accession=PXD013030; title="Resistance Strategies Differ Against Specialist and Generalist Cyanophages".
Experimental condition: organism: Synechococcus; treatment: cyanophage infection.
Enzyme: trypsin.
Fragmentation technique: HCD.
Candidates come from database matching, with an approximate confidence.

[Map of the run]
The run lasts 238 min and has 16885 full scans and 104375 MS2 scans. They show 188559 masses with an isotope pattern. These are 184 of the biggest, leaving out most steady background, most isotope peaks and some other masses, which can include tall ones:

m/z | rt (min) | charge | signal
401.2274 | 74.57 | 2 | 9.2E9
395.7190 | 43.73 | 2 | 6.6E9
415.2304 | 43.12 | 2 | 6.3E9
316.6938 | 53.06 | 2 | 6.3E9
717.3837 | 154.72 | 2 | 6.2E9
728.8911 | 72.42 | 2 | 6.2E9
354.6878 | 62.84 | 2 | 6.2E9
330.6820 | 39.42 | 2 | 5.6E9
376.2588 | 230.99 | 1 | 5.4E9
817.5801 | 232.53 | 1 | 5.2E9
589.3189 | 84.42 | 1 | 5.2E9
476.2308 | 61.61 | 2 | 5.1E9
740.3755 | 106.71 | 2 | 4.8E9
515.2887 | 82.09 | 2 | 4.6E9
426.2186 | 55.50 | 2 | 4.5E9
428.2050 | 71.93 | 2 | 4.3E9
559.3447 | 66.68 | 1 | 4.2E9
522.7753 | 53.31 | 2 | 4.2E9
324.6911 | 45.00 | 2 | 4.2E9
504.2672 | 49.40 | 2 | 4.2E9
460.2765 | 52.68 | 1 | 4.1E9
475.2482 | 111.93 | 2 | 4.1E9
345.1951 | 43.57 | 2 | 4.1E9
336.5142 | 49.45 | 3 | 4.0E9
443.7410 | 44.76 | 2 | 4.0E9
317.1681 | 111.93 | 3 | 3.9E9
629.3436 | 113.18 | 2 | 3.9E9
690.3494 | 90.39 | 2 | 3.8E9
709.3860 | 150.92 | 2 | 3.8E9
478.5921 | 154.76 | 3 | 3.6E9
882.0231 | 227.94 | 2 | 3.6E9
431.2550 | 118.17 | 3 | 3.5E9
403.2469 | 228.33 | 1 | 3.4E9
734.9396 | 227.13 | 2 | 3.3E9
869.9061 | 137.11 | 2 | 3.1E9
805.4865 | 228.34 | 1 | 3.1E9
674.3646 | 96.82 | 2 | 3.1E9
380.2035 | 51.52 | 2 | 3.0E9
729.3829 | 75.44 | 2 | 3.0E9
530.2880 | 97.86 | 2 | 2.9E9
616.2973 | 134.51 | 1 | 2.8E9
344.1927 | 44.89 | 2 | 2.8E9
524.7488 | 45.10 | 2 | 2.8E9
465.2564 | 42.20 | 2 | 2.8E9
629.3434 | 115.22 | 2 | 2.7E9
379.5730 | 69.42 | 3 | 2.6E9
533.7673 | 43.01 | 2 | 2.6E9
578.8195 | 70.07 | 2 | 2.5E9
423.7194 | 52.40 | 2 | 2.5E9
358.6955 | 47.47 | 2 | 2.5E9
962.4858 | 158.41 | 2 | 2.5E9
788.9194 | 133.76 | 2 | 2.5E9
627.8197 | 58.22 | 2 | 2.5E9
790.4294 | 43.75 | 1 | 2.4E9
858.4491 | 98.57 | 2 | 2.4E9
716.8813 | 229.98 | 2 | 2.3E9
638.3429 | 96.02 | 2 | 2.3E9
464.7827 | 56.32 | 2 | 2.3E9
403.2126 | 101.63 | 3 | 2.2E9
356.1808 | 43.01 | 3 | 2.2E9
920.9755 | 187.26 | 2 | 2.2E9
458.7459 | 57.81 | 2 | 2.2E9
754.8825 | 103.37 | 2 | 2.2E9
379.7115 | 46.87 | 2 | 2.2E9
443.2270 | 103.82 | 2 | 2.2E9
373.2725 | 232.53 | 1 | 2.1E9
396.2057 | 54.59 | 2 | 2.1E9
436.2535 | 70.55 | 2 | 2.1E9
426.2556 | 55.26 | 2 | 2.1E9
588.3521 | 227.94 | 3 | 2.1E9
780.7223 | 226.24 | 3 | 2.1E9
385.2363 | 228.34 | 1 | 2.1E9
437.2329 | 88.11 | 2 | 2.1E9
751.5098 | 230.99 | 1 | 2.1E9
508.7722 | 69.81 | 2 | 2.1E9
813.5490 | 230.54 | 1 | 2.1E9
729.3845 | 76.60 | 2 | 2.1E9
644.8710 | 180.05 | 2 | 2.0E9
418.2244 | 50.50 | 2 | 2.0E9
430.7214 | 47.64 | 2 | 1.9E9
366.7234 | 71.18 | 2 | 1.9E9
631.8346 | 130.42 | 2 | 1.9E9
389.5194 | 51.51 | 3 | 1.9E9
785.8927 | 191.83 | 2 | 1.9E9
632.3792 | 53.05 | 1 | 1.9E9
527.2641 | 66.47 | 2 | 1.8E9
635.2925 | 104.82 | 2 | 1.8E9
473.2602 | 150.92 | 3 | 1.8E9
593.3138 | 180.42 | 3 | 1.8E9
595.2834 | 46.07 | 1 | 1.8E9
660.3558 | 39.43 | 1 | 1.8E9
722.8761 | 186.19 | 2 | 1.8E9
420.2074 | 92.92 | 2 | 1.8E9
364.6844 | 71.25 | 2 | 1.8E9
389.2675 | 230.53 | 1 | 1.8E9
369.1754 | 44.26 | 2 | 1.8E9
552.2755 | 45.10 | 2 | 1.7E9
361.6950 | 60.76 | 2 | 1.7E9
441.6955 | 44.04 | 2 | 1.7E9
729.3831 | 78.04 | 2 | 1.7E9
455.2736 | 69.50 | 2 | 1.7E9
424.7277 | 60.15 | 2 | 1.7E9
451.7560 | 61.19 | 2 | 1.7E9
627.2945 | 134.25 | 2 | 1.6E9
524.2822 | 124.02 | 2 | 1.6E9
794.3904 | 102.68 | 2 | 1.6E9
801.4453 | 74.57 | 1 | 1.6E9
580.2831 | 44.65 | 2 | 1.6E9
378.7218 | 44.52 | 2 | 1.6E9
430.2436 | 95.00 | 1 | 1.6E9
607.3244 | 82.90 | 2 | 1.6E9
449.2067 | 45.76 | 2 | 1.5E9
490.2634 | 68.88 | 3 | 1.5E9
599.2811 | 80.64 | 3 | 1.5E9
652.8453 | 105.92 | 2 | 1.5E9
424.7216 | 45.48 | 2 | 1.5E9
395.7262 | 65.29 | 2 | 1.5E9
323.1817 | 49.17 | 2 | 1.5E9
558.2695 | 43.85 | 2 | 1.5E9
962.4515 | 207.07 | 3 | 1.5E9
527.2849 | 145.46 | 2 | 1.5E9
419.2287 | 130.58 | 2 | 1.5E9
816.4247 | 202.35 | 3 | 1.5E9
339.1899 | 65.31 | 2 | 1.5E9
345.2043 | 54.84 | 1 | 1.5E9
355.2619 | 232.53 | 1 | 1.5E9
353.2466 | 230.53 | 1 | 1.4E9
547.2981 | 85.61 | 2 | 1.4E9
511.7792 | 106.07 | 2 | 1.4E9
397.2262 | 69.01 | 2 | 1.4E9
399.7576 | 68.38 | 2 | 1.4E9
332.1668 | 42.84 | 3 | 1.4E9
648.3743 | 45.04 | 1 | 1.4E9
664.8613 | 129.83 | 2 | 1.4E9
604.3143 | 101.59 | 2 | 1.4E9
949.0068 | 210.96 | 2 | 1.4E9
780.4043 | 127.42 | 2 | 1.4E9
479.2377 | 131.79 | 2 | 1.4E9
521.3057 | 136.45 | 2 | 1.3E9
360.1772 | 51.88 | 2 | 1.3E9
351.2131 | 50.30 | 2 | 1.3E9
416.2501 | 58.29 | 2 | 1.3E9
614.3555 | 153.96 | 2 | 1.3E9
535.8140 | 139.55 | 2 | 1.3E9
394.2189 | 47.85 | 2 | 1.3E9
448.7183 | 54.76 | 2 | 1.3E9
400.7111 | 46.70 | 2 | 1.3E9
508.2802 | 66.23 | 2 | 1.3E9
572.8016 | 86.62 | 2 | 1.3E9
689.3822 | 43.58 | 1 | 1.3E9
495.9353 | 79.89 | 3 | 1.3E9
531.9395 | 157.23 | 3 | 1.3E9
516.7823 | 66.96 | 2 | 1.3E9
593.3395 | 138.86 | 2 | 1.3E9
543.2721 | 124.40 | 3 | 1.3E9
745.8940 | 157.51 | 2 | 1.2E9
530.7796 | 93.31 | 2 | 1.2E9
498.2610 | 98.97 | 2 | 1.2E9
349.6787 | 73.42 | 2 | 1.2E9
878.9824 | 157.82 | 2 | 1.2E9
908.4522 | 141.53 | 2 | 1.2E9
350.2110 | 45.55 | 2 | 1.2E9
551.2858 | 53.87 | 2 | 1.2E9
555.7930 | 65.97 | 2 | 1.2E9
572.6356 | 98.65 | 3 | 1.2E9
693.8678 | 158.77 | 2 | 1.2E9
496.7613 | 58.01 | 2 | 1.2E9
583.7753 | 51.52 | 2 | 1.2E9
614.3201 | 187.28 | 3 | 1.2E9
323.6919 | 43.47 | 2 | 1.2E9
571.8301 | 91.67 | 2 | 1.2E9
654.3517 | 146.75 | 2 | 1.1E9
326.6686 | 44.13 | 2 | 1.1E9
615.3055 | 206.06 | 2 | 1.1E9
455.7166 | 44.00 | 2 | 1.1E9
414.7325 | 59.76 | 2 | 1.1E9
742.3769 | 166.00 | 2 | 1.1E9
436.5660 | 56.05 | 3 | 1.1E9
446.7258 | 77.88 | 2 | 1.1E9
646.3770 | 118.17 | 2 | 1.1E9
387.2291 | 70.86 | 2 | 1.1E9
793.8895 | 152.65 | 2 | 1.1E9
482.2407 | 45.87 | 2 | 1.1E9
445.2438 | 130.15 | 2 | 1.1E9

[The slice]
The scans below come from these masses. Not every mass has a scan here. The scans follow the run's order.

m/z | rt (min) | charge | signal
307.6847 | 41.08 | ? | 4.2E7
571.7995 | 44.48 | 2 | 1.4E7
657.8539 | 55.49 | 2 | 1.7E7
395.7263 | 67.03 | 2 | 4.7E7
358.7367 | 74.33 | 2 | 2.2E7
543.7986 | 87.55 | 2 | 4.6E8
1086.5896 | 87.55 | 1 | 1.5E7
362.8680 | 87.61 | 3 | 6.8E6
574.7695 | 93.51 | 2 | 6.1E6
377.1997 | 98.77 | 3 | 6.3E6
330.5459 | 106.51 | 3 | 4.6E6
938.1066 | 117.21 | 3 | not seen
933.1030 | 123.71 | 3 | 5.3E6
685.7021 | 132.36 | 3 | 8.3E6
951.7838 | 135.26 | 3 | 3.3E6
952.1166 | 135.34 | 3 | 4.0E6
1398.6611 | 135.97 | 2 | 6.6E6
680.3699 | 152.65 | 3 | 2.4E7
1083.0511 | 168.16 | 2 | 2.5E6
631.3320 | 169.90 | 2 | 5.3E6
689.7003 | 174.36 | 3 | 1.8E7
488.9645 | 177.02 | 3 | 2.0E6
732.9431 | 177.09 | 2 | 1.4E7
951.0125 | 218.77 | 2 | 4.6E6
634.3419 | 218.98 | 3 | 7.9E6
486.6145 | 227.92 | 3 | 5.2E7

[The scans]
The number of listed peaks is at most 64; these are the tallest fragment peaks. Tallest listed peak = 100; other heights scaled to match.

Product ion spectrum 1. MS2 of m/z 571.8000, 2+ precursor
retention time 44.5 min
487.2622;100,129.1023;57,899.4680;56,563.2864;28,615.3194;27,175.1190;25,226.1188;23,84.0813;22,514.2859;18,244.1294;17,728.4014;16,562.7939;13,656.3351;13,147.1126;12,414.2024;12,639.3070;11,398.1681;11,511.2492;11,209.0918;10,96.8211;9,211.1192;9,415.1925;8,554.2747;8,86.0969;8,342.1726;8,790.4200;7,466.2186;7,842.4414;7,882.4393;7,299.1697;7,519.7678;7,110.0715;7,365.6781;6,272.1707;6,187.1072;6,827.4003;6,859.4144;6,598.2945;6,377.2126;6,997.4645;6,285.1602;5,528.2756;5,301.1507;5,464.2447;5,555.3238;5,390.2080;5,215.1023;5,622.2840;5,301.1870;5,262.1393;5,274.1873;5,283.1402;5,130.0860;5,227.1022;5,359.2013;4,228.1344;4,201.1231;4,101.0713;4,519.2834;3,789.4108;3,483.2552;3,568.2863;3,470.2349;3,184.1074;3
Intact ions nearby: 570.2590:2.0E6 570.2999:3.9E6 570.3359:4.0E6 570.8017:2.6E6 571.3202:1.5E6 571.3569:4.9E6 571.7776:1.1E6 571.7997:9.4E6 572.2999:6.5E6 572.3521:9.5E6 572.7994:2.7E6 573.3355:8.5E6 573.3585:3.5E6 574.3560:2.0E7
First choice: DKGNLQPGTGR - 99%
What each peak is:
- y(5), 487.2622
- y(9), 899.4680
- precursor-NH3++, 563.2864
- y(6), 615.3194
- y(1), 175.1190
- b(2)-H2O, 226.1188
- imm K-NH3, 84.0813
- y(10)++, 514.2859
- b(2), 244.1294
- y(7), 728.4014
- precursor-H2O++, 562.7939
- b(6), 656.3351
- b(6)-NH3, 639.3070
- b(4)-NH3, 398.1681
- b(5)-NH3, 511.2492
- b(4), 415.1925
- imm L/I, 86.0969
- y(8), 842.4414
- y(9)-NH3, 882.4393
- y(6)-NH3, 598.2945
- b(5), 528.2756
- b(3), 301.1507
- y(4), 390.2080
- b(3)-H2O, 283.1402
- b(2)-NH3, 227.1022
- internal-NL, 228.1344
- imm Q, 101.0713
- y(5)-NH3, 470.2349

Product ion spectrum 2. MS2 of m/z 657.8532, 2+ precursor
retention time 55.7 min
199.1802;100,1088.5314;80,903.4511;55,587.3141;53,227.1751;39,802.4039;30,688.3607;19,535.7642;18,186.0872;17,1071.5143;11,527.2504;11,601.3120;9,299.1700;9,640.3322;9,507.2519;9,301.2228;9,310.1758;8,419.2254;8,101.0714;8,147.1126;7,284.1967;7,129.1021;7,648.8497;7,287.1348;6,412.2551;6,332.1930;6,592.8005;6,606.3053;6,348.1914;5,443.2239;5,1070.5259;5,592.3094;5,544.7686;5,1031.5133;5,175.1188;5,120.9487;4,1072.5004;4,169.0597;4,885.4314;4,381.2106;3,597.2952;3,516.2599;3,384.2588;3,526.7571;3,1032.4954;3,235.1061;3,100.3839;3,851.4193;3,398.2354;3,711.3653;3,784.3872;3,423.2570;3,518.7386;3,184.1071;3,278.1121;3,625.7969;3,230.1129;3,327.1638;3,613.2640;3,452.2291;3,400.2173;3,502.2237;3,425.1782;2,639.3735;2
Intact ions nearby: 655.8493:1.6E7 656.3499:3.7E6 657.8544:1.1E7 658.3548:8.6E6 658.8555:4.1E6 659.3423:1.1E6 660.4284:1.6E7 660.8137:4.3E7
First choice: LIGQTNTPASGGAK - 99%
What each peak is:
- a(2), 199.1802
- y(12), 1088.5314
- y(10), 903.4511
- y(7), 587.3141
- b(2), 227.1751
- y(9), 802.4039
- y(8), 688.3607
- y(12)-H2O++, 535.7642
- internal-GQ, 186.0872
- y(12)-NH3, 1071.5143
- y(13)++, 601.3120
- internal-IGQ, 299.1700
- y(11)-H2O++, 507.2519
- y(5), 419.2254
- imm Q, 101.0714
- y(1), 147.1126
- b(3), 284.1967
- y(1)-H2O, 129.1021
- precursor-H2O++, 648.8497
- internal-GQT, 287.1348
- b(4), 412.2551
- y(4), 332.1930
- y(13)-NH3++, 592.8005
- y(10)-H2O++, 443.2239
- y(12)-H2O, 1070.5259
- y(13)-H2O++, 592.3094
- y(12)++, 544.7686
- y(11), 1031.5133
- y(11)++, 516.2599
- a(4), 384.2588
- b(7)-NH3, 711.3653
- y(9)-H2O, 784.3872
- internal-QT, 230.1129
- y(10)++, 452.2291
- internal-IGQT, 400.2173

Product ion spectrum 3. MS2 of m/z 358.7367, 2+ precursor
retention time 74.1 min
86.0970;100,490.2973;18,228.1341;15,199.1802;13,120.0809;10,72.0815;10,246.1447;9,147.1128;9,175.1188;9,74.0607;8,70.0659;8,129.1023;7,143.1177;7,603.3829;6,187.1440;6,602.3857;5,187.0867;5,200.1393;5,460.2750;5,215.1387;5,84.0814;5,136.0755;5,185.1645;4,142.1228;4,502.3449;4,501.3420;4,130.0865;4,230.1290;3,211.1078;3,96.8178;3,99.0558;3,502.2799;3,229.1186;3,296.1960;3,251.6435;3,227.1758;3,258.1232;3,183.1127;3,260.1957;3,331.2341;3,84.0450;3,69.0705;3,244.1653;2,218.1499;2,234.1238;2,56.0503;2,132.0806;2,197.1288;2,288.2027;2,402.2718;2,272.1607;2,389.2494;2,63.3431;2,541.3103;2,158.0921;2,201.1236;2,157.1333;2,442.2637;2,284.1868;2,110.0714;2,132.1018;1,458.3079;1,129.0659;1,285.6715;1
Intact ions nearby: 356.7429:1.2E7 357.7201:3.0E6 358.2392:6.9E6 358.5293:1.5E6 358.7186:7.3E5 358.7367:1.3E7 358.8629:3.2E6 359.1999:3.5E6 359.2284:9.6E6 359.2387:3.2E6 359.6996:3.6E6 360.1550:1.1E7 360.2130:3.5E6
First choice: ITVALAK at M+1 - 90%
What each peak is:
- imm L/I, 86.0970
- imm V, 72.0815
- y(1), 147.1128
- imm T, 74.0607
- y(1)-H2O, 129.1023
- a(2), 187.1440
- y(6), 602.3857
- y(2)-H2O, 200.1393
- b(2), 215.1387
- imm K-NH3, 84.0814
- y(5) M+1, 502.3449
- y(5), 501.3420
- y(1)-NH3, 130.0865
- b(3)-H2O, 296.1960
- y(3), 331.2341
- y(2), 218.1499
- b(2)-H2O, 197.1288
- y(4), 402.2718
- internal-TVA, 272.1607
- y(2)-NH3, 201.1236

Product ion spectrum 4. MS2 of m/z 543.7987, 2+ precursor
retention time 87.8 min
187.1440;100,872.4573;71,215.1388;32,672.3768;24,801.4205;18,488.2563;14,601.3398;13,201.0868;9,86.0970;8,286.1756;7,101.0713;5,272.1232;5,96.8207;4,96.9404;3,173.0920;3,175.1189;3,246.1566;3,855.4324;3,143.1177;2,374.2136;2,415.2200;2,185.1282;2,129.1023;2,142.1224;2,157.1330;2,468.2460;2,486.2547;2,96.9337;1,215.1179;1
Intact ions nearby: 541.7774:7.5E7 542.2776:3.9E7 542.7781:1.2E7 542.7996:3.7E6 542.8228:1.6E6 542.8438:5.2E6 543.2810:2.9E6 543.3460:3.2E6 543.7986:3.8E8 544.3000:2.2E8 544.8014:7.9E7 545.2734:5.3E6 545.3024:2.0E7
First choice: TIAEAINQAR - 99%
What each peak is:
- a(2), 187.1440
- y(8), 872.4573
- b(2), 215.1388
- y(6), 672.3768
- y(7), 801.4205
- y(4), 488.2563
- y(5), 601.3398
- internal-AE, 201.0868
- imm L/I, 86.0970
- b(3), 286.1756
- imm Q, 101.0713
- internal-AEA, 272.1232
- internal-AE-CO, 173.0920
- y(1), 175.1189
- y(2), 246.1566
- y(8)-NH3, 855.4324
- y(3), 374.2136
- b(4), 415.2200
- internal-IA, 185.1282
- internal-IA-CO, 157.1330
- b(5)-H2O, 468.2460
- b(5), 486.2547

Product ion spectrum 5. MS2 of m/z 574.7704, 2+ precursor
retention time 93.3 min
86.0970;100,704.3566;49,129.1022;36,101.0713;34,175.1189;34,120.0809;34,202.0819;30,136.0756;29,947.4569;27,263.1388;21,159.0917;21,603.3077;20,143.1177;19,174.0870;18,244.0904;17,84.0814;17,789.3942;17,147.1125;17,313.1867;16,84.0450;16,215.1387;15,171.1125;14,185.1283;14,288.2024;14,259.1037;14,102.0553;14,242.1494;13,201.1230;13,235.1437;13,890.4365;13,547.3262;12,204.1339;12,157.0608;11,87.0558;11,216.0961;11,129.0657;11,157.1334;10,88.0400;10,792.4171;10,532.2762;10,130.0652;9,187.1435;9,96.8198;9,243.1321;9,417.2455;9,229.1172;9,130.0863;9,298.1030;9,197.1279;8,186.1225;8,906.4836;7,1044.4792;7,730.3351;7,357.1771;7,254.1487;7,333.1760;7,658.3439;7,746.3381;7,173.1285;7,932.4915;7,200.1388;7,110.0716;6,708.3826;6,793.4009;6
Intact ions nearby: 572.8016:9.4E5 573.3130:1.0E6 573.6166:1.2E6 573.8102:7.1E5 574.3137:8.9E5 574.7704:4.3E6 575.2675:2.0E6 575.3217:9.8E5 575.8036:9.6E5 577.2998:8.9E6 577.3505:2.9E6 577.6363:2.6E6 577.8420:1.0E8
First choice: NSGWTADEIR - 99%
What each peak is:
- imm L/I, 86.0970
- y(6), 704.3566
- y(1), 175.1189
- b(2), 202.0819
- y(8), 947.4569
- imm W, 159.0917
- y(5), 603.3077
- a(2), 174.0870
- imm E-H2O, 84.0450
- y(2), 288.2024
- b(3), 259.1037
- imm E, 102.0553
- y(7), 890.4365
- a(1), 87.0558
- imm D, 88.0400
- y(4), 532.2762
- y(3), 417.2455

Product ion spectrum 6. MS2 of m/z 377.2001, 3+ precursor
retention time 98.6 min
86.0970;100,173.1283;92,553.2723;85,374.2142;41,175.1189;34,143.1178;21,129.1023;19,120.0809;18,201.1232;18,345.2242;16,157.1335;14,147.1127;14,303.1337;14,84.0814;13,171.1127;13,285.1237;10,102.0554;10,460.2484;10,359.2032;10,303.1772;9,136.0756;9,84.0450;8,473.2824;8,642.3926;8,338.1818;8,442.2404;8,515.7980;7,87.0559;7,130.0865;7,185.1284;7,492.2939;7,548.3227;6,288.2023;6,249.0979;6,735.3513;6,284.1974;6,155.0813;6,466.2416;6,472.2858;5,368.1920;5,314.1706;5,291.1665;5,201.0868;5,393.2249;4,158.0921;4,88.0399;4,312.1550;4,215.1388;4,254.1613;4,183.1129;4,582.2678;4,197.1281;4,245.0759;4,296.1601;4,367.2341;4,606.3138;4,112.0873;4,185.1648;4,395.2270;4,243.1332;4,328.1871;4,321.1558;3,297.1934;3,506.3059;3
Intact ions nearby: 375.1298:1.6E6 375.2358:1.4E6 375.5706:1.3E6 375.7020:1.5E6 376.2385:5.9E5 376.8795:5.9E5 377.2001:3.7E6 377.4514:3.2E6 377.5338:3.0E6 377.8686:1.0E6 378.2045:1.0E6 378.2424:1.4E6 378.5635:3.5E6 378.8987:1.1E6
First choice: EALVDEVAQR - 99%
What each peak is:
- imm L/I, 86.0970
- y(3), 374.2142
- y(1), 175.1189
- a(1), 102.0554
- y(2), 303.1772
- imm E-H2O, 84.0450
- y(4), 473.2824
- internal-ALV, 284.1974
- b(3), 314.1706
- b(2), 201.0868
- y(1)-NH3, 158.0921
- imm D, 88.0399
- b(3)-H2O, 296.1601
- imm R-NH3, 112.0873
- b(4)-H2O, 395.2270
- internal-LVD, 328.1871

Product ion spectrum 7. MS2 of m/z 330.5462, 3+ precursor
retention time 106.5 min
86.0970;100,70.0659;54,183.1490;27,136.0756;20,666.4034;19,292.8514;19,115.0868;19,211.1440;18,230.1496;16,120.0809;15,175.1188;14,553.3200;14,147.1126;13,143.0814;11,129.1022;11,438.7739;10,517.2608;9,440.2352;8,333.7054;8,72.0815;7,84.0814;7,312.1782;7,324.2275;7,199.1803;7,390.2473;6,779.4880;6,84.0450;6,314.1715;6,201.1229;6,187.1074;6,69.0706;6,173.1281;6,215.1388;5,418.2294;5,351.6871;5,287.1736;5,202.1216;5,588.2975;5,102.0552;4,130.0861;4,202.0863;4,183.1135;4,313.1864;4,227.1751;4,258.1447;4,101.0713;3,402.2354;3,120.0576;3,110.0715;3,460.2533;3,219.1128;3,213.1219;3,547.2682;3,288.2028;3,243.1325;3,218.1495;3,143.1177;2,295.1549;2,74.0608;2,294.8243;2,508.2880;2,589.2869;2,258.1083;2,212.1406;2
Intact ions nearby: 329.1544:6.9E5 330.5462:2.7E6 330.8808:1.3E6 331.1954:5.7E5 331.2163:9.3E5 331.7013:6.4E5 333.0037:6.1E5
First choice: IPLLLQHR - 99%
What each peak is:
- imm L/I, 86.0970
- imm P, 70.0659
- a(2), 183.1490
- y(5), 666.4034
- y(7)+++, 292.8514
- b(2), 211.1440
- y(1), 175.1188
- y(4), 553.3200
- y(7)++, 438.7739
- y(3), 440.2352
- y(5)++, 333.7054
- y(2), 312.1782
- b(3), 324.2275
- internal-LL-CO, 199.1803
- y(6)++, 390.2473
- y(6), 779.4880
- imm Q-NH3, 84.0450
- internal-LL, 227.1751
- imm Q, 101.0713
- imm H, 110.0715

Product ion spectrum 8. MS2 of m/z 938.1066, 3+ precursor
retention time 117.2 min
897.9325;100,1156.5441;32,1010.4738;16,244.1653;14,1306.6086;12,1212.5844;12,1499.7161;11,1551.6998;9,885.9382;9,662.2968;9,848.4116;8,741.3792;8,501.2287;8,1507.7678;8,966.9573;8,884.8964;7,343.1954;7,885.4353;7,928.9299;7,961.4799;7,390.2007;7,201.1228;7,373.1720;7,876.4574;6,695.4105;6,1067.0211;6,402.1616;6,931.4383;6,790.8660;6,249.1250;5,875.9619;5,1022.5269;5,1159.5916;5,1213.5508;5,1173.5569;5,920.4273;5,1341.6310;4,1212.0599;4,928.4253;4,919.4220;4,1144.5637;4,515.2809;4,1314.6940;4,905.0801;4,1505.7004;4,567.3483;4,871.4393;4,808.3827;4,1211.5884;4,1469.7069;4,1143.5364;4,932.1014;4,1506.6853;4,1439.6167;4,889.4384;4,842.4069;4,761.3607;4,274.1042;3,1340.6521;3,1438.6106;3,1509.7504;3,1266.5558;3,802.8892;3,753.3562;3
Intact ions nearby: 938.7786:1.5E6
First choice: no peptide assigned

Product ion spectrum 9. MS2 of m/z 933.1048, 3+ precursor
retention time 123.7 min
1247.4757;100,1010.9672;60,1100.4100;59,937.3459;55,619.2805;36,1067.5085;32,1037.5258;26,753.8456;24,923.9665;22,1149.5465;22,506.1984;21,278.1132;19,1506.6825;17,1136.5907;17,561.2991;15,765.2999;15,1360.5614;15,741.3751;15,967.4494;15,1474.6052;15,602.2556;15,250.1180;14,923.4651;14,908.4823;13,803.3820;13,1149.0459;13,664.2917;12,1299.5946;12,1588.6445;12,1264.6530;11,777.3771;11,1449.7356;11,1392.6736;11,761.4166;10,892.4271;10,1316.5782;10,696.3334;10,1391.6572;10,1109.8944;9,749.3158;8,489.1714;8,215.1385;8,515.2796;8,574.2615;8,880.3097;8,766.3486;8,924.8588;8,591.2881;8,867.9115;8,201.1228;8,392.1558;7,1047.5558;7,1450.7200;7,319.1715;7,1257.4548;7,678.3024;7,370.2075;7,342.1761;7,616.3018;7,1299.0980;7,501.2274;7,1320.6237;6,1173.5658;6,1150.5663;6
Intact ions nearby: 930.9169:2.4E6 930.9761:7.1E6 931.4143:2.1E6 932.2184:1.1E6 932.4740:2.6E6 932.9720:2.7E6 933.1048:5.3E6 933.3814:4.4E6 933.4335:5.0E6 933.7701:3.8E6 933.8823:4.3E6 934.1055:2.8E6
First choice: VTGDQYISAEQVN(deam)AFC(cam)GSKPEPEAAK - 90%
What each peak is:
- y(19)++, 1010.9672
- y(20)++, 1067.5085
- y(14)++, 753.8456
- y(21)++ M+1, 1149.5465
- y(14), 1506.6825
- y(7), 741.3751
- y(18)++, 967.4494
- y(15)++, 803.3820
- y(21)++, 1149.0459
- b(6), 664.2917
- y(24)++ M+1, 1299.5946
- b(7), 777.3771
- y(13)++, 696.3334
- y(13), 1391.6572
- y(5), 515.2796
- b(2), 201.1228
- internal-GSKP, 370.2075
- y(24)++, 1299.0980
- b(5), 501.2274
- y(12), 1320.6237
- y(11), 1173.5658

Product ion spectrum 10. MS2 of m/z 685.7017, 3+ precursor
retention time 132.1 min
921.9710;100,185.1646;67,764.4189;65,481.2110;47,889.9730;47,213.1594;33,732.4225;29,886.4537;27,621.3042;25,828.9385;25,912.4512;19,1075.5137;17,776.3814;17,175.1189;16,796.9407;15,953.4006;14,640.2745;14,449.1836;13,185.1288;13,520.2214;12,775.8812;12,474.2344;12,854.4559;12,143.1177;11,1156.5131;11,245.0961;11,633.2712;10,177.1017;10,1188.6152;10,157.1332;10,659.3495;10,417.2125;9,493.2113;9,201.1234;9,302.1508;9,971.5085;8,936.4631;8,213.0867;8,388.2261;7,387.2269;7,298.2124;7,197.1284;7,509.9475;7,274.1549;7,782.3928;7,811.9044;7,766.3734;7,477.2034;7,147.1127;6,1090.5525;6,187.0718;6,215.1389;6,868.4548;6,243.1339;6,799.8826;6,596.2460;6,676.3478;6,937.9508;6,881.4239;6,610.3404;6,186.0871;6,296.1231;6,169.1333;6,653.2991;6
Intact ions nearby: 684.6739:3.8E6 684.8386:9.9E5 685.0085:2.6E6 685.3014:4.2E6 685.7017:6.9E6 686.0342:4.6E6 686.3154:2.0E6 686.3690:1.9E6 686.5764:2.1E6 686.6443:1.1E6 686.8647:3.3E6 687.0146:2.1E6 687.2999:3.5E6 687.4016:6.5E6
First choice: LVADEPLGLRPEM(ox)TASIAR - 90%
What each peak is:
- y(17)++, 921.9710
- a(2), 185.1646
- y(14)++, 764.4189
- y(17)-CH4SO++, 889.9730
- b(2), 213.1594
- y(14)-CH4SO++, 732.4225
- y(16)++, 886.4537
- y(15)++, 828.9385
- y(1), 175.1189
- y(15)-CH4SO++, 796.9407
- y(16)-CH4SO++, 854.4559
- y(12)++, 659.3495
- y(18)++, 971.5085

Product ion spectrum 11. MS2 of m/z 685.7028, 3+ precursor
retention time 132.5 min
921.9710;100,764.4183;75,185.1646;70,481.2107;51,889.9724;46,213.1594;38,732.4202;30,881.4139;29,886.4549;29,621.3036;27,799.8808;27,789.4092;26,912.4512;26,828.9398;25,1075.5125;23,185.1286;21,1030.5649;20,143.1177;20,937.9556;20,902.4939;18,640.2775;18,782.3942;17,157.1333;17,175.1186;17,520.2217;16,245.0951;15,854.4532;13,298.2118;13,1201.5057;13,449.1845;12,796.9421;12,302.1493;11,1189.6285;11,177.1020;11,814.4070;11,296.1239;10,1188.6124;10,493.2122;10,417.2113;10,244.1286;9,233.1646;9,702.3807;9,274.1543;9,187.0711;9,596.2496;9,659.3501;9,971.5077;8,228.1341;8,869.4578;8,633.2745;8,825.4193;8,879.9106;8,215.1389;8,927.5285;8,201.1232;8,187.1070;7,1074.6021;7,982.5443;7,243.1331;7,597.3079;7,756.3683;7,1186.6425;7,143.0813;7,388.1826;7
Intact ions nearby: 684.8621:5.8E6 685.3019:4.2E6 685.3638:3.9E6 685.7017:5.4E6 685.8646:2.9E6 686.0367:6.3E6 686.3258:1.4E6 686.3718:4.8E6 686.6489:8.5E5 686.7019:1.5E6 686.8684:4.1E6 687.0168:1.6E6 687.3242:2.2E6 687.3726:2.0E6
Same precursor as scan 10 and at about the same time. Shared peaks include that scan's b(2), y(1), y(12)++, y(14)++, y(15)++, y(16)++, y(17)++ and y(18)++.
First choice: LVADEPLGLRPEM(ox)TASIAR - 90%
What each peak is:
- y(17)++, 921.9710
- y(14)++, 764.4183
- a(2), 185.1646
- y(17)-CH4SO++, 889.9724
- b(2), 213.1594
- y(14)-CH4SO++, 732.4202
- y(16)++, 886.4549
- y(15)++, 828.9398
- y(1), 175.1186
- y(16)-CH4SO++, 854.4532
- y(15)-CH4SO++, 796.9421
- y(12)++, 659.3501
- y(18)++, 971.5077

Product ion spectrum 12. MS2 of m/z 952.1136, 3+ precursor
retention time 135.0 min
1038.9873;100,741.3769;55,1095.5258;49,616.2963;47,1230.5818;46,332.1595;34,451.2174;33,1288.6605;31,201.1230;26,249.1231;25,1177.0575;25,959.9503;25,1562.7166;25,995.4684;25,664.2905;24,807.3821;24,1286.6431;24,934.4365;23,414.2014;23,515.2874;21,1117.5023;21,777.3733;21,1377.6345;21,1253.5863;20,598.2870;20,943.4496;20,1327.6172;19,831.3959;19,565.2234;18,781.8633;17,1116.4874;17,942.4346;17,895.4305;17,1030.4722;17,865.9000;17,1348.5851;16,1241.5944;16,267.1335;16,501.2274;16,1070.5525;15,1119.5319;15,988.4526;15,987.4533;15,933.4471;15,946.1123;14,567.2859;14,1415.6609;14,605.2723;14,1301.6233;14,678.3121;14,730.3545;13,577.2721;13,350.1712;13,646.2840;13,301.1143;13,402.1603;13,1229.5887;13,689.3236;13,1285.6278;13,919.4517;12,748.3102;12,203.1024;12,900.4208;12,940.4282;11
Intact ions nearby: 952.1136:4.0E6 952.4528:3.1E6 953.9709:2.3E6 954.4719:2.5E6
First choice: VTGDQYISAEQVNAFC(cam)GSK(cm)PEPEAAK - 35%
What each peak is:
- y(7), 741.3769
- y(11)++, 616.2963
- b(2), 201.1230
- b(6), 664.2905
- y(5), 515.2874
- b(7), 777.3733
- y(24)++, 1327.6172
- y(19)-H2O++, 1030.4722
- y(22)++, 1241.5944
- b(5), 501.2274
- y(18)-NH3++, 987.4533
- precursor-H2O+++, 946.1123
- b(6)-H2O, 646.2840
- internal-GDQ, 301.1143
- internal-TGDQ, 402.1603

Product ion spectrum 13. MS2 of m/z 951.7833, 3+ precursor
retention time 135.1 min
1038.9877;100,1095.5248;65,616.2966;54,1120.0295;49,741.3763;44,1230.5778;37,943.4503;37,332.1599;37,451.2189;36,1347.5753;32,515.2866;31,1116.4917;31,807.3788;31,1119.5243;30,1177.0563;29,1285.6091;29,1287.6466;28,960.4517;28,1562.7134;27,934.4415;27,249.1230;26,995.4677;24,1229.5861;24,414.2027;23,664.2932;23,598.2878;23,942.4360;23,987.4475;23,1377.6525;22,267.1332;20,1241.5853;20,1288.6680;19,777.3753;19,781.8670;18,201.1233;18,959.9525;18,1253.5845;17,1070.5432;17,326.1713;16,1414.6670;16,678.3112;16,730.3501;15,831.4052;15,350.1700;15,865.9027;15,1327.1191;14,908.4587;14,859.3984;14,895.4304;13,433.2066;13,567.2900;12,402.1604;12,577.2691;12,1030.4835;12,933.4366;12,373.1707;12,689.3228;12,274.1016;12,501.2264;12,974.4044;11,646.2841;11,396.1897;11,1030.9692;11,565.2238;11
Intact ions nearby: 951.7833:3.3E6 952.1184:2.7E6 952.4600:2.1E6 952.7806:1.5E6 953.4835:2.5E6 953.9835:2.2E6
Against scan 9, the neutral mass is about 56.04 Da heavier. Recurring here: that scan's b(2), b(5), b(6), b(7), y(5) and y(7). Shifted by that mass, divided by the ion's charge: that scan's y(14) to 1562.7134, y(14)++ to 781.8670, y(15)++ to 831.4052, y(18)++ to 995.4677, y(19)++ to 1038.9877.
First choice: VTGDQYISAEQVNAFC(cam)GSK(cam)PEPEAAK - 70%
What each peak is:
- y(19)++, 1038.9877
- y(20)++, 1095.5248
- y(7), 741.3763
- y(11), 1230.5778
- y(5), 515.2866
- y(21)++, 1177.0563
- y(17)++ M+1, 960.4517
- y(14), 1562.7134
- y(18)++, 995.4677
- b(6), 664.2932
- y(12), 1377.6525
- b(7), 777.3753
- y(14)++, 781.8670
- b(2), 201.1233
- y(17)++, 959.9525
- y(10), 1070.5432
- y(15)++, 831.4052
- y(24)++, 1327.1191
- y(16)++, 895.4304
- internal-TGDQ, 402.1604
- y(19)-NH3++, 1030.4835
- b(4), 373.1707
- y(12)++, 689.3228
- internal-TGD, 274.1016
- b(5), 501.2264
- b(6)-H2O, 646.2841

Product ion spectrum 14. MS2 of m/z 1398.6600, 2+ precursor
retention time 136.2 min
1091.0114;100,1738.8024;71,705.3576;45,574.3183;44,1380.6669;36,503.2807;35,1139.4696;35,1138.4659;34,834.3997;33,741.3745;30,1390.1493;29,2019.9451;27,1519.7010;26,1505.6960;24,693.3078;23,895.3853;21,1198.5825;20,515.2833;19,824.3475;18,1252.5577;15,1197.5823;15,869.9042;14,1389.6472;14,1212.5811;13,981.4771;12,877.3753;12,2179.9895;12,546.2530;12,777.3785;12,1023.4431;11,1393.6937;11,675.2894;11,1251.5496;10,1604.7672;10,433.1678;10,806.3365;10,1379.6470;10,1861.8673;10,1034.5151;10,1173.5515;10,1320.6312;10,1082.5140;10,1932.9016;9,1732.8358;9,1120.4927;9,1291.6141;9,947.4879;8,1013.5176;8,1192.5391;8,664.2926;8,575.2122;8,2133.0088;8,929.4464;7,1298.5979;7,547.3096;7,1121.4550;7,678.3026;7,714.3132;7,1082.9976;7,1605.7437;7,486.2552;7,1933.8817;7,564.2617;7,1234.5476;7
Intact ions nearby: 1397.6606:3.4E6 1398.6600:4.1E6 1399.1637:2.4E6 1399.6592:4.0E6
Relative to scan 9, this peptide measures about 0.99 Da lighter. Shared peaks include that scan's b(6), b(7), y(5), y(7), y(11) and y(12). Shifted by that mass, divided by the ion's charge: that scan's y(14) to 1505.6960, y(24)++ to 1298.5979.
First choice: VTGDQYISAEQVNAFC(cam)GSKPEPEAAK - 99%
What each peak is:
- y(7), 741.3745
- precursor-NH3++, 1390.1493
- y(19), 2019.9451
- y(14), 1505.6960
- y(5), 515.2833
- precursor-H2O++, 1389.6472
- y(22)++, 1212.5811
- b(7), 777.3785
- y(15), 1604.7672
- y(17), 1861.8673
- y(11), 1173.5515
- y(12), 1320.6312
- y(18), 1932.9016
- y(16), 1732.8358
- b(12), 1291.6141
- y(10), 1013.5176
- b(11), 1192.5391
- b(6), 664.2926
- y(20), 2133.0088
- y(24)++, 1298.5979
- b(15)-H2O, 1605.7437

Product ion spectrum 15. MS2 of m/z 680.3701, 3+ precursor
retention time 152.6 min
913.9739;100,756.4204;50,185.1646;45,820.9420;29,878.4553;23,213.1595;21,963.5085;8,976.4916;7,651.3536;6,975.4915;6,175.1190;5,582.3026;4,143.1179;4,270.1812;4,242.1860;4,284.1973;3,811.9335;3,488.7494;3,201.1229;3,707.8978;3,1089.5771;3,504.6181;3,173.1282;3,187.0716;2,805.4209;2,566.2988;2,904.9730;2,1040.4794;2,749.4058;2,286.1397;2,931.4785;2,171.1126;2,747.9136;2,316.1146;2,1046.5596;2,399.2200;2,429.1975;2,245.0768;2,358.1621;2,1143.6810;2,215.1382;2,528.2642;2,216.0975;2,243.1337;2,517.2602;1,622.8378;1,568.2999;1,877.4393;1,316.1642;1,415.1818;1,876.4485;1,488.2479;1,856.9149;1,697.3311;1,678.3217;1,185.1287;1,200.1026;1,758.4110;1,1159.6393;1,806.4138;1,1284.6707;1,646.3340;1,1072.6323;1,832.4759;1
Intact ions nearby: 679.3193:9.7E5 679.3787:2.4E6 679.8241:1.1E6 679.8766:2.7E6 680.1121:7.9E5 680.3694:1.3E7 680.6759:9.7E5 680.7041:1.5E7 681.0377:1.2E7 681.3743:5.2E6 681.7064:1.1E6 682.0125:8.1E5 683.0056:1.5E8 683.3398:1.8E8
Relative to scan 10, this peptide measures about 15.99 Da lighter. The peaks in common include scan 10's b(2) and y(1). Shifted by that mass, divided by the ion's charge: scan 10's y(12)++ to 651.3536, y(14)++ to 756.4204, y(15)++ to 820.9420, y(17)++ to 913.9739, y(18)++ to 963.5085.
First choice: LVADEPLGLRPEMTASIAR - 99%
What each peak is:
- y(17)++, 913.9739
- y(14)++, 756.4204
- a(2), 185.1646
- y(15)++, 820.9420
- b(2), 213.1595
- y(18)++, 963.5085
- y(9) M+1, 976.4916
- y(12)++, 651.3536
- y(9), 975.4915
- y(1), 175.1190
- internal-VA-CO, 143.1179
- b(3), 284.1973
- y(15)-H2O++, 811.9335
- internal-SI, 201.1229
- y(13)++, 707.8978
- internal-SI-CO, 173.1282
- internal-AD, 187.0716
- y(10)++, 566.2988
- y(17)-H2O++, 904.9730
- y(7), 749.4058
- internal-VAD, 286.1397
- internal-VA, 171.1126
- y(14)-NH3++, 747.9136
- internal-ADE, 316.1146
- b(4), 399.2200
- internal-DE, 245.0768
- b(5), 528.2642
- y(11)++, 622.8378
- internal-VADE, 415.1818
- y(9)++, 488.2479
- internal-IA, 185.1287
- y(12)-NH3, 1284.6707

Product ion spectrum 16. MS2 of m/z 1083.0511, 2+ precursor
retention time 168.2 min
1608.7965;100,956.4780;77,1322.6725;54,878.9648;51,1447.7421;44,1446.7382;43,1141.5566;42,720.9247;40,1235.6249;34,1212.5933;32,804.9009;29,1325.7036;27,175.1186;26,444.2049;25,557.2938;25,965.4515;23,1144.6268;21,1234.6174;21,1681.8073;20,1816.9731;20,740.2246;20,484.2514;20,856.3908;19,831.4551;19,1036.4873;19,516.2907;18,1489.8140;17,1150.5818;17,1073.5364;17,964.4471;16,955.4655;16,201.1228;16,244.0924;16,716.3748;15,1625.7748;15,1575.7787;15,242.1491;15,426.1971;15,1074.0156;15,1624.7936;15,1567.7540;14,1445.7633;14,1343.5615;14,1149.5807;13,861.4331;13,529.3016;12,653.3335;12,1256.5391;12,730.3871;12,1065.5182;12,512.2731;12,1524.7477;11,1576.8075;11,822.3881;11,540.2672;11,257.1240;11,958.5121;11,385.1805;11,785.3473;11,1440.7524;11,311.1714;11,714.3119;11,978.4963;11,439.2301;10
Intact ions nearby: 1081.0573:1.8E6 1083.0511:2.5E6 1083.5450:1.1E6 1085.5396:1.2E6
First choice: SLDQLPADLAGQPDLDAAAQR - 90%
What each peak is:
- y(16), 1608.7965
- y(9), 956.4780
- y(11), 1141.5566
- y(12), 1212.5933
- y(16)++, 804.9009
- y(1), 175.1186
- b(4), 444.2049
- b(5), 557.2938
- y(5), 516.2907
- b(2), 201.1228
- internal-LAG, 242.1491
- b(4)-H2O, 426.1971
- b(5)-NH3, 540.2672
- internal-AGQ, 257.1240

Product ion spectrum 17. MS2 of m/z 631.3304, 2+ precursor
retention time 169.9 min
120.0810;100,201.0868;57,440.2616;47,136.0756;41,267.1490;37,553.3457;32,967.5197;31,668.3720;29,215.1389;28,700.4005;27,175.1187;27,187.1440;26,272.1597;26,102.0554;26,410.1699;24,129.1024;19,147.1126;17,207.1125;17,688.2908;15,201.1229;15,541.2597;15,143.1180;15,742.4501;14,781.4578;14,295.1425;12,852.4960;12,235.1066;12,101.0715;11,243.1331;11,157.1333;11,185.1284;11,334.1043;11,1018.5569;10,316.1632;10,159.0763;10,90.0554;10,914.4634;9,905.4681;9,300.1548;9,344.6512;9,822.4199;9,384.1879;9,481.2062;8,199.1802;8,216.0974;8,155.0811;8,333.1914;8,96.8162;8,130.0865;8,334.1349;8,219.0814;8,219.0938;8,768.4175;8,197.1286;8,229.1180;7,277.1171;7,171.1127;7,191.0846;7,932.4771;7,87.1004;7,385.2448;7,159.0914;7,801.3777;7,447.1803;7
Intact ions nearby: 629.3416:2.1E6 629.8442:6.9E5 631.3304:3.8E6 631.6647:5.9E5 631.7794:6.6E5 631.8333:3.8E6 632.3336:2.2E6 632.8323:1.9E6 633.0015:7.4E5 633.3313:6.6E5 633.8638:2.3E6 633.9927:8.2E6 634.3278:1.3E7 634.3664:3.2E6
First choice: FFDALDLPPAR - 99%
What each peak is:
- imm F, 120.0810
- y(4), 440.2616
- a(2), 267.1490
- y(5), 553.3457
- y(9), 967.5197
- y(6), 668.3720
- y(1), 175.1187
- b(3), 410.1699
- y(7), 781.4578
- b(2), 295.1425
- y(8), 852.4960
- internal-DAL, 300.1548
- b(4), 481.2062

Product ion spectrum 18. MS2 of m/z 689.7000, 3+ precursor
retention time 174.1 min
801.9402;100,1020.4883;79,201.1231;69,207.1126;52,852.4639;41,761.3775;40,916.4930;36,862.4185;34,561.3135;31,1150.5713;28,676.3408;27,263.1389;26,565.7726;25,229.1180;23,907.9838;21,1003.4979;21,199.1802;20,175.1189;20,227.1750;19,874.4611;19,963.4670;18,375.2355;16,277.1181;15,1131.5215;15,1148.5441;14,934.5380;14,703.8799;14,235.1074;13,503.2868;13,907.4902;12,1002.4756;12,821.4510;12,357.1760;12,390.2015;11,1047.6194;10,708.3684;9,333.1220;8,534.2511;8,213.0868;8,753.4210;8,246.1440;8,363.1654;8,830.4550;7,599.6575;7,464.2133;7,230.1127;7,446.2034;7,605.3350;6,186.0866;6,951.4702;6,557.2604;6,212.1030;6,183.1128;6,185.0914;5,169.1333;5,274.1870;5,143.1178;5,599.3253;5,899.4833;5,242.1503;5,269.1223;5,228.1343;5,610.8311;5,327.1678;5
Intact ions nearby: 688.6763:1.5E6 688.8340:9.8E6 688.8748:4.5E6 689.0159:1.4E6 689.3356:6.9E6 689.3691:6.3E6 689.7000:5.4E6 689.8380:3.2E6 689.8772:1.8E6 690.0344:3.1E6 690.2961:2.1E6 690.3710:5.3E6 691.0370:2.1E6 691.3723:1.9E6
First choice: SFQTPVSVLRPFNTYGPR at M+1 - 90%
What each peak is:
- y(14)++, 801.9402
- a(2), 207.1126
- y(15)++, 852.4639
- y(16)++, 916.4930
- y(16)-NH3++, 907.9838
- y(1), 175.1189
- y(12)++, 703.8799
- b(2), 235.1074
- y(16)-H2O++, 907.4902
- y(13)++, 753.4210
- b(3), 363.1654
- b(4), 464.2133
- b(4)-H2O, 446.2034
- y(8), 951.4702
- y(10)++, 610.8311
- internal-QTP, 327.1678

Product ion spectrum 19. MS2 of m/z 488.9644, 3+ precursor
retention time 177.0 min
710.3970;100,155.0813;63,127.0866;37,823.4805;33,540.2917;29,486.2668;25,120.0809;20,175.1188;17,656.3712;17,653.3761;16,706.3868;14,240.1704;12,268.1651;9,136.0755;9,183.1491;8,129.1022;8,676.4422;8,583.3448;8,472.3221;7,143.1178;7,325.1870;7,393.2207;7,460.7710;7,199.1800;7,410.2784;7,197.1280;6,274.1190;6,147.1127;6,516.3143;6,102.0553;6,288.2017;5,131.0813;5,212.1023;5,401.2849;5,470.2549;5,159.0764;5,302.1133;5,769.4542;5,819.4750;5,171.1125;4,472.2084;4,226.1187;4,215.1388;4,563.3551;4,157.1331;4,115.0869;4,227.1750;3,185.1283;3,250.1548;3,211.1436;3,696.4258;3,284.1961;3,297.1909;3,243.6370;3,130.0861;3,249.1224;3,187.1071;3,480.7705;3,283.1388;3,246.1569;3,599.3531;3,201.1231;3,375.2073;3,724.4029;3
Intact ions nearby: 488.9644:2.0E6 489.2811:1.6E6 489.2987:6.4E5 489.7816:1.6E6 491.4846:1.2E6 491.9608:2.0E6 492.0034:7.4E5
First choice: LLAEVGIIGLPNAGK - 90%
What each peak is:
- y(5), 486.2668
- y(7), 656.3712
- y(1)-H2O, 129.1022
- b(6), 583.3448
- a(2), 199.1800
- y(1), 147.1127
- imm E, 102.0553
- y(8), 769.4542
- b(2), 227.1750
- b(7), 696.4258
- y(5)++, 243.6370
- y(1)-NH3, 130.0861
- y(2)-NH3, 187.1071
- y(6), 599.3531

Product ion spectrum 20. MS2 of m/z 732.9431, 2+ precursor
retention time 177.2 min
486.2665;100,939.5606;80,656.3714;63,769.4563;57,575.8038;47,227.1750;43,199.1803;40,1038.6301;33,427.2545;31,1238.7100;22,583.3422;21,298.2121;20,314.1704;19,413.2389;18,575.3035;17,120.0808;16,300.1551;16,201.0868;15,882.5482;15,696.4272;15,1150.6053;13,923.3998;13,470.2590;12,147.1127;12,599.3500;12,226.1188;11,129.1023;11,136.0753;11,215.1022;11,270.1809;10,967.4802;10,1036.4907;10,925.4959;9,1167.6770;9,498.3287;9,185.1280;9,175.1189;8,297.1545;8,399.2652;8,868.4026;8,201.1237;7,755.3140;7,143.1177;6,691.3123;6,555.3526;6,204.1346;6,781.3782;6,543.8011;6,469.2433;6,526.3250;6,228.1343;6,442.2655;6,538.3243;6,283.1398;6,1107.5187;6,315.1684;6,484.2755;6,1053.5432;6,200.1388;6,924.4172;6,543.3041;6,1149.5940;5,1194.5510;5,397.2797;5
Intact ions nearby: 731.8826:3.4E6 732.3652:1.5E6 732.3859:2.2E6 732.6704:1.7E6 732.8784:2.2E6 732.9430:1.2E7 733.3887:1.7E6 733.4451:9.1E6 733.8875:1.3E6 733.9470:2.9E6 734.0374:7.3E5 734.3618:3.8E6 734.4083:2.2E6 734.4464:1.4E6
Same neutral mass as scan 19, at another charge and at about the same time. The peaks in common include scan 19's b(2), b(6), b(7), y(1), y(5), y(6), y(7) and y(8).
First choice: LLAEVGIIGLPNAGK - 99%
What each peak is:
- y(5), 486.2665
- y(10), 939.5606
- y(7), 656.3714
- y(8), 769.4563
- b(2), 227.1750
- a(2), 199.1803
- y(11), 1038.6301
- b(4), 427.2545
- y(13), 1238.7100
- b(6), 583.3422
- b(3), 298.2121
- internal-LAE, 314.1704
- internal-LAEV, 413.2389
- internal-AEV, 300.1551
- internal-AE, 201.0868
- y(9), 882.5482
- b(7), 696.4272
- y(1), 147.1127
- y(6), 599.3500
- y(1)-H2O, 129.1023
- internal-VGI, 270.1809
- y(12), 1167.6770
- a(5), 498.3287
- internal-LA, 185.1280
- a(6), 555.3526
- y(2), 204.1346
- y(5)-NH3, 469.2433
- b(5), 526.3250
- internal-PNA, 283.1398
- internal-IIGL, 397.2797

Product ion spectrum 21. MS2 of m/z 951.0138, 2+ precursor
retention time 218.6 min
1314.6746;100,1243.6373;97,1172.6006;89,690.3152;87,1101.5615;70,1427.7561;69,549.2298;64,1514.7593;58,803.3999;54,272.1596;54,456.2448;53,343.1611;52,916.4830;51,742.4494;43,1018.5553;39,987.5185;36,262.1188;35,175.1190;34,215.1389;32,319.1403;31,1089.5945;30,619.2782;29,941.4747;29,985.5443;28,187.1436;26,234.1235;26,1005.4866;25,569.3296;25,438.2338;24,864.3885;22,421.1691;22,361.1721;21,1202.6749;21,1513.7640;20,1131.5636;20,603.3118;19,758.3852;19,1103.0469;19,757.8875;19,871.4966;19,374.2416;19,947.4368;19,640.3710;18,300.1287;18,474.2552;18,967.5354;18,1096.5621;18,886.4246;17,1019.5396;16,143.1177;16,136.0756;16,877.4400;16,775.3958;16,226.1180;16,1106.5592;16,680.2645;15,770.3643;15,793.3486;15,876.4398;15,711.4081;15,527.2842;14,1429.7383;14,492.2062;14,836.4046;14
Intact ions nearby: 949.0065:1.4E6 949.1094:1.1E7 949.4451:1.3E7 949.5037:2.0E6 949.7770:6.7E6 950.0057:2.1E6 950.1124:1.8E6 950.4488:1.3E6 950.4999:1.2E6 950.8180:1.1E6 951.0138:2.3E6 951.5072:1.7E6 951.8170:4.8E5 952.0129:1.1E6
First choice: STATILAAANALIANNSER - 90%
What each peak is:
- y(13), 1314.6746
- y(12), 1243.6373
- y(11), 1172.6006
- y(6), 690.3152
- y(10), 1101.5615
- y(14), 1427.7561
- y(7), 803.3999
- b(5)-H2O, 456.2448
- b(4)-H2O, 343.1611
- y(8), 916.4830
- y(9), 987.5185
- y(1), 175.1190
- internal-TI, 215.1389
- y(5), 619.2782
- internal-TI-CO, 187.1436
- b(6)-H2O, 569.3296
- b(4), 361.1721
- b(7)-H2O, 640.3710
- internal-ANN, 300.1287
- b(5), 474.2552
- b(8)-H2O, 711.4081

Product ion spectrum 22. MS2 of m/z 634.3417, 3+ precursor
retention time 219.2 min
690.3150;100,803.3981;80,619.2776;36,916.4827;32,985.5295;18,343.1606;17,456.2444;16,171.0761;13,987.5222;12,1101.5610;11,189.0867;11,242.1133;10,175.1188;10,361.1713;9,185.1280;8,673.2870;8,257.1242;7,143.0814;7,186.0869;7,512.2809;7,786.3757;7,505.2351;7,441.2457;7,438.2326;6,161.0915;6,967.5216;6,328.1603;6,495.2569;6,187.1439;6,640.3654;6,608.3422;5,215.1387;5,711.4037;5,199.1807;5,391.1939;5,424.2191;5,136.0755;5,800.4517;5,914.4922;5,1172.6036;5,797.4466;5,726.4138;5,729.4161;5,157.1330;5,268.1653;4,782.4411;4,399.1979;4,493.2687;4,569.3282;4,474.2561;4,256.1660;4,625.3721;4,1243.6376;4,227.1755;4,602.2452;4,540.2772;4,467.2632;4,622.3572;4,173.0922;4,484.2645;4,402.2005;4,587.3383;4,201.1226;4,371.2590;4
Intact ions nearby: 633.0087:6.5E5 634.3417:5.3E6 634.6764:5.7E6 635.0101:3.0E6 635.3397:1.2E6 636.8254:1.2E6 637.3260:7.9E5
Same neutral mass as scan 21, at another charge. The peaks in common include scan 21's y(5), y(6), y(7), y(8), y(9), y(10), y(11) and y(12).
First choice: STATILAAANALIANNSER - 99%
What each peak is:
- y(6), 690.3150
- y(7), 803.3981
- y(5), 619.2776
- y(8), 916.4827
- b(11), 985.5295
- b(4)-H2O, 343.1606
- b(5)-H2O, 456.2444
- b(2)-H2O, 171.0761
- y(9), 987.5222
- y(10), 1101.5610
- b(2), 189.0867
- b(3)-H2O, 242.1133
- y(1), 175.1188
- b(4), 361.1713
- internal-LA, 185.1280
- y(6)-NH3, 673.2870
- internal-AAN, 257.1242
- internal-AA, 143.0814
- internal-AN, 186.0869
- y(7)-NH3, 786.3757
- y(4), 505.2351
- a(2), 161.0915
- b(11)-H2O, 967.5216
- internal-AAAN, 328.1603
- internal-TI-CO, 187.1439
- b(7)-H2O, 640.3654
- internal-TI, 215.1387
- b(8)-H2O, 711.4037
- internal-IL-CO, 199.1807
- y(3), 391.1939
- b(9), 800.4517
- b(10), 914.4922
- y(11), 1172.6036
- b(8), 729.4161
- internal-LA-CO, 157.1330
- b(9)-H2O, 782.4411
- b(6)-H2O, 569.3282
- b(5), 474.2561
- internal-LAA, 256.1660
- y(12), 1243.6376
- internal-IL, 227.1755
- internal-TA, 173.0922
- y(7)++, 402.2005
- b(6), 587.3383

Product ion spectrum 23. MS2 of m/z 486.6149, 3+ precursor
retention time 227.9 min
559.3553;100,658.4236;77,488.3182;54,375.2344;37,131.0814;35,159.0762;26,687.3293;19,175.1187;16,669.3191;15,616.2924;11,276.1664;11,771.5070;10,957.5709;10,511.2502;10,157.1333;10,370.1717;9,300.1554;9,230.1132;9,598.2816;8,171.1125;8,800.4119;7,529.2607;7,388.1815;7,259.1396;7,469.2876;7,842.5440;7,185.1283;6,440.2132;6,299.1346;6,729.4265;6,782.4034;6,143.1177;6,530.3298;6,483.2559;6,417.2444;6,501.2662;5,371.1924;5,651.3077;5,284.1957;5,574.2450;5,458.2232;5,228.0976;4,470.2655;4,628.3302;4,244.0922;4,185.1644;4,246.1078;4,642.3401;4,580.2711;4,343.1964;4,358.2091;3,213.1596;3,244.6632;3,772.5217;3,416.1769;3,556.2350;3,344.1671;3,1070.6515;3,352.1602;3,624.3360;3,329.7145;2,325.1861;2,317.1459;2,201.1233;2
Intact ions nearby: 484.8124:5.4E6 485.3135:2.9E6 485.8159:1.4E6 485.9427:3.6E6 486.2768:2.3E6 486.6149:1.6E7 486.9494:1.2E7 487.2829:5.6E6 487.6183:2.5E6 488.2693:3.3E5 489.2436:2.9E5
First choice: (cam)-LEALAGSTVTLLGR - 40%
What each peak is:
- y(5), 559.3553
- y(6), 658.4236
- y(1), 175.1187
- b(2), 300.1554
- b(1), 171.1125
- b(8), 800.4119
- b(8)-H2O, 782.4034
- a(1), 143.1177
- b(3), 371.1924
- internal-LLG, 284.1957
- internal-GST-H2O, 228.0976
- internal-GST, 246.1078
- a(3), 343.1964
- y(6)++, 329.7145
- internal-AGST, 317.1459

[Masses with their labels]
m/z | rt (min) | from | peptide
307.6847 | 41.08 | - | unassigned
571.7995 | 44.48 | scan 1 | DKGNLQPGTGR
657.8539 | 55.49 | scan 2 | LIGQTNTPASGGAK
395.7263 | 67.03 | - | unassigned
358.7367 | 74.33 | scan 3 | ITVALAK at M+1
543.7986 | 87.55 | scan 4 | TIAEAINQAR
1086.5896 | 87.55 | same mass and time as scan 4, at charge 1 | TIAEAINQAR
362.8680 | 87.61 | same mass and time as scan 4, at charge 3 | TIAEAINQAR
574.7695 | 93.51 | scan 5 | NSGWTADEIR
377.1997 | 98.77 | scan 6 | EALVDEVAQR
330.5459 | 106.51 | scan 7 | IPLLLQHR
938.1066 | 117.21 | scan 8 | unassigned
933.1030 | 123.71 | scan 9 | VTGDQYISAEQVN(deam)AFC(cam)GSKPEPEAAK
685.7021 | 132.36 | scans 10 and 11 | LVADEPLGLRPEM(ox)TASIAR
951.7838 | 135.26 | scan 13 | VTGDQYISAEQVNAFC(cam)GSK(cam)PEPEAAK (uncertain)
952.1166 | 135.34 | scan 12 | VTGDQYISAEQVNAFC(cam)GSK(cm)PEPEAAK (only a guess)
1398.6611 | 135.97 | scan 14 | VTGDQYISAEQVNAFC(cam)GSKPEPEAAK
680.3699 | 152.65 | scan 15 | LVADEPLGLRPEMTASIAR
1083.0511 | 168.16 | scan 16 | SLDQLPADLAGQPDLDAAAQR
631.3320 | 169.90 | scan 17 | FFDALDLPPAR
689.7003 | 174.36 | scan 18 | SFQTPVSVLRPFNTYGPR at M+1
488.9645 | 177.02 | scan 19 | LLAEVGIIGLPNAGK
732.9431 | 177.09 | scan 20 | LLAEVGIIGLPNAGK
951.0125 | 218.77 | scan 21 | STATILAAANALIANNSER
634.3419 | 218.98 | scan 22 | STATILAAANALIANNSER
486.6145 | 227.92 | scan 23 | (cam)-LEALAGSTVTLLGR (only a guess)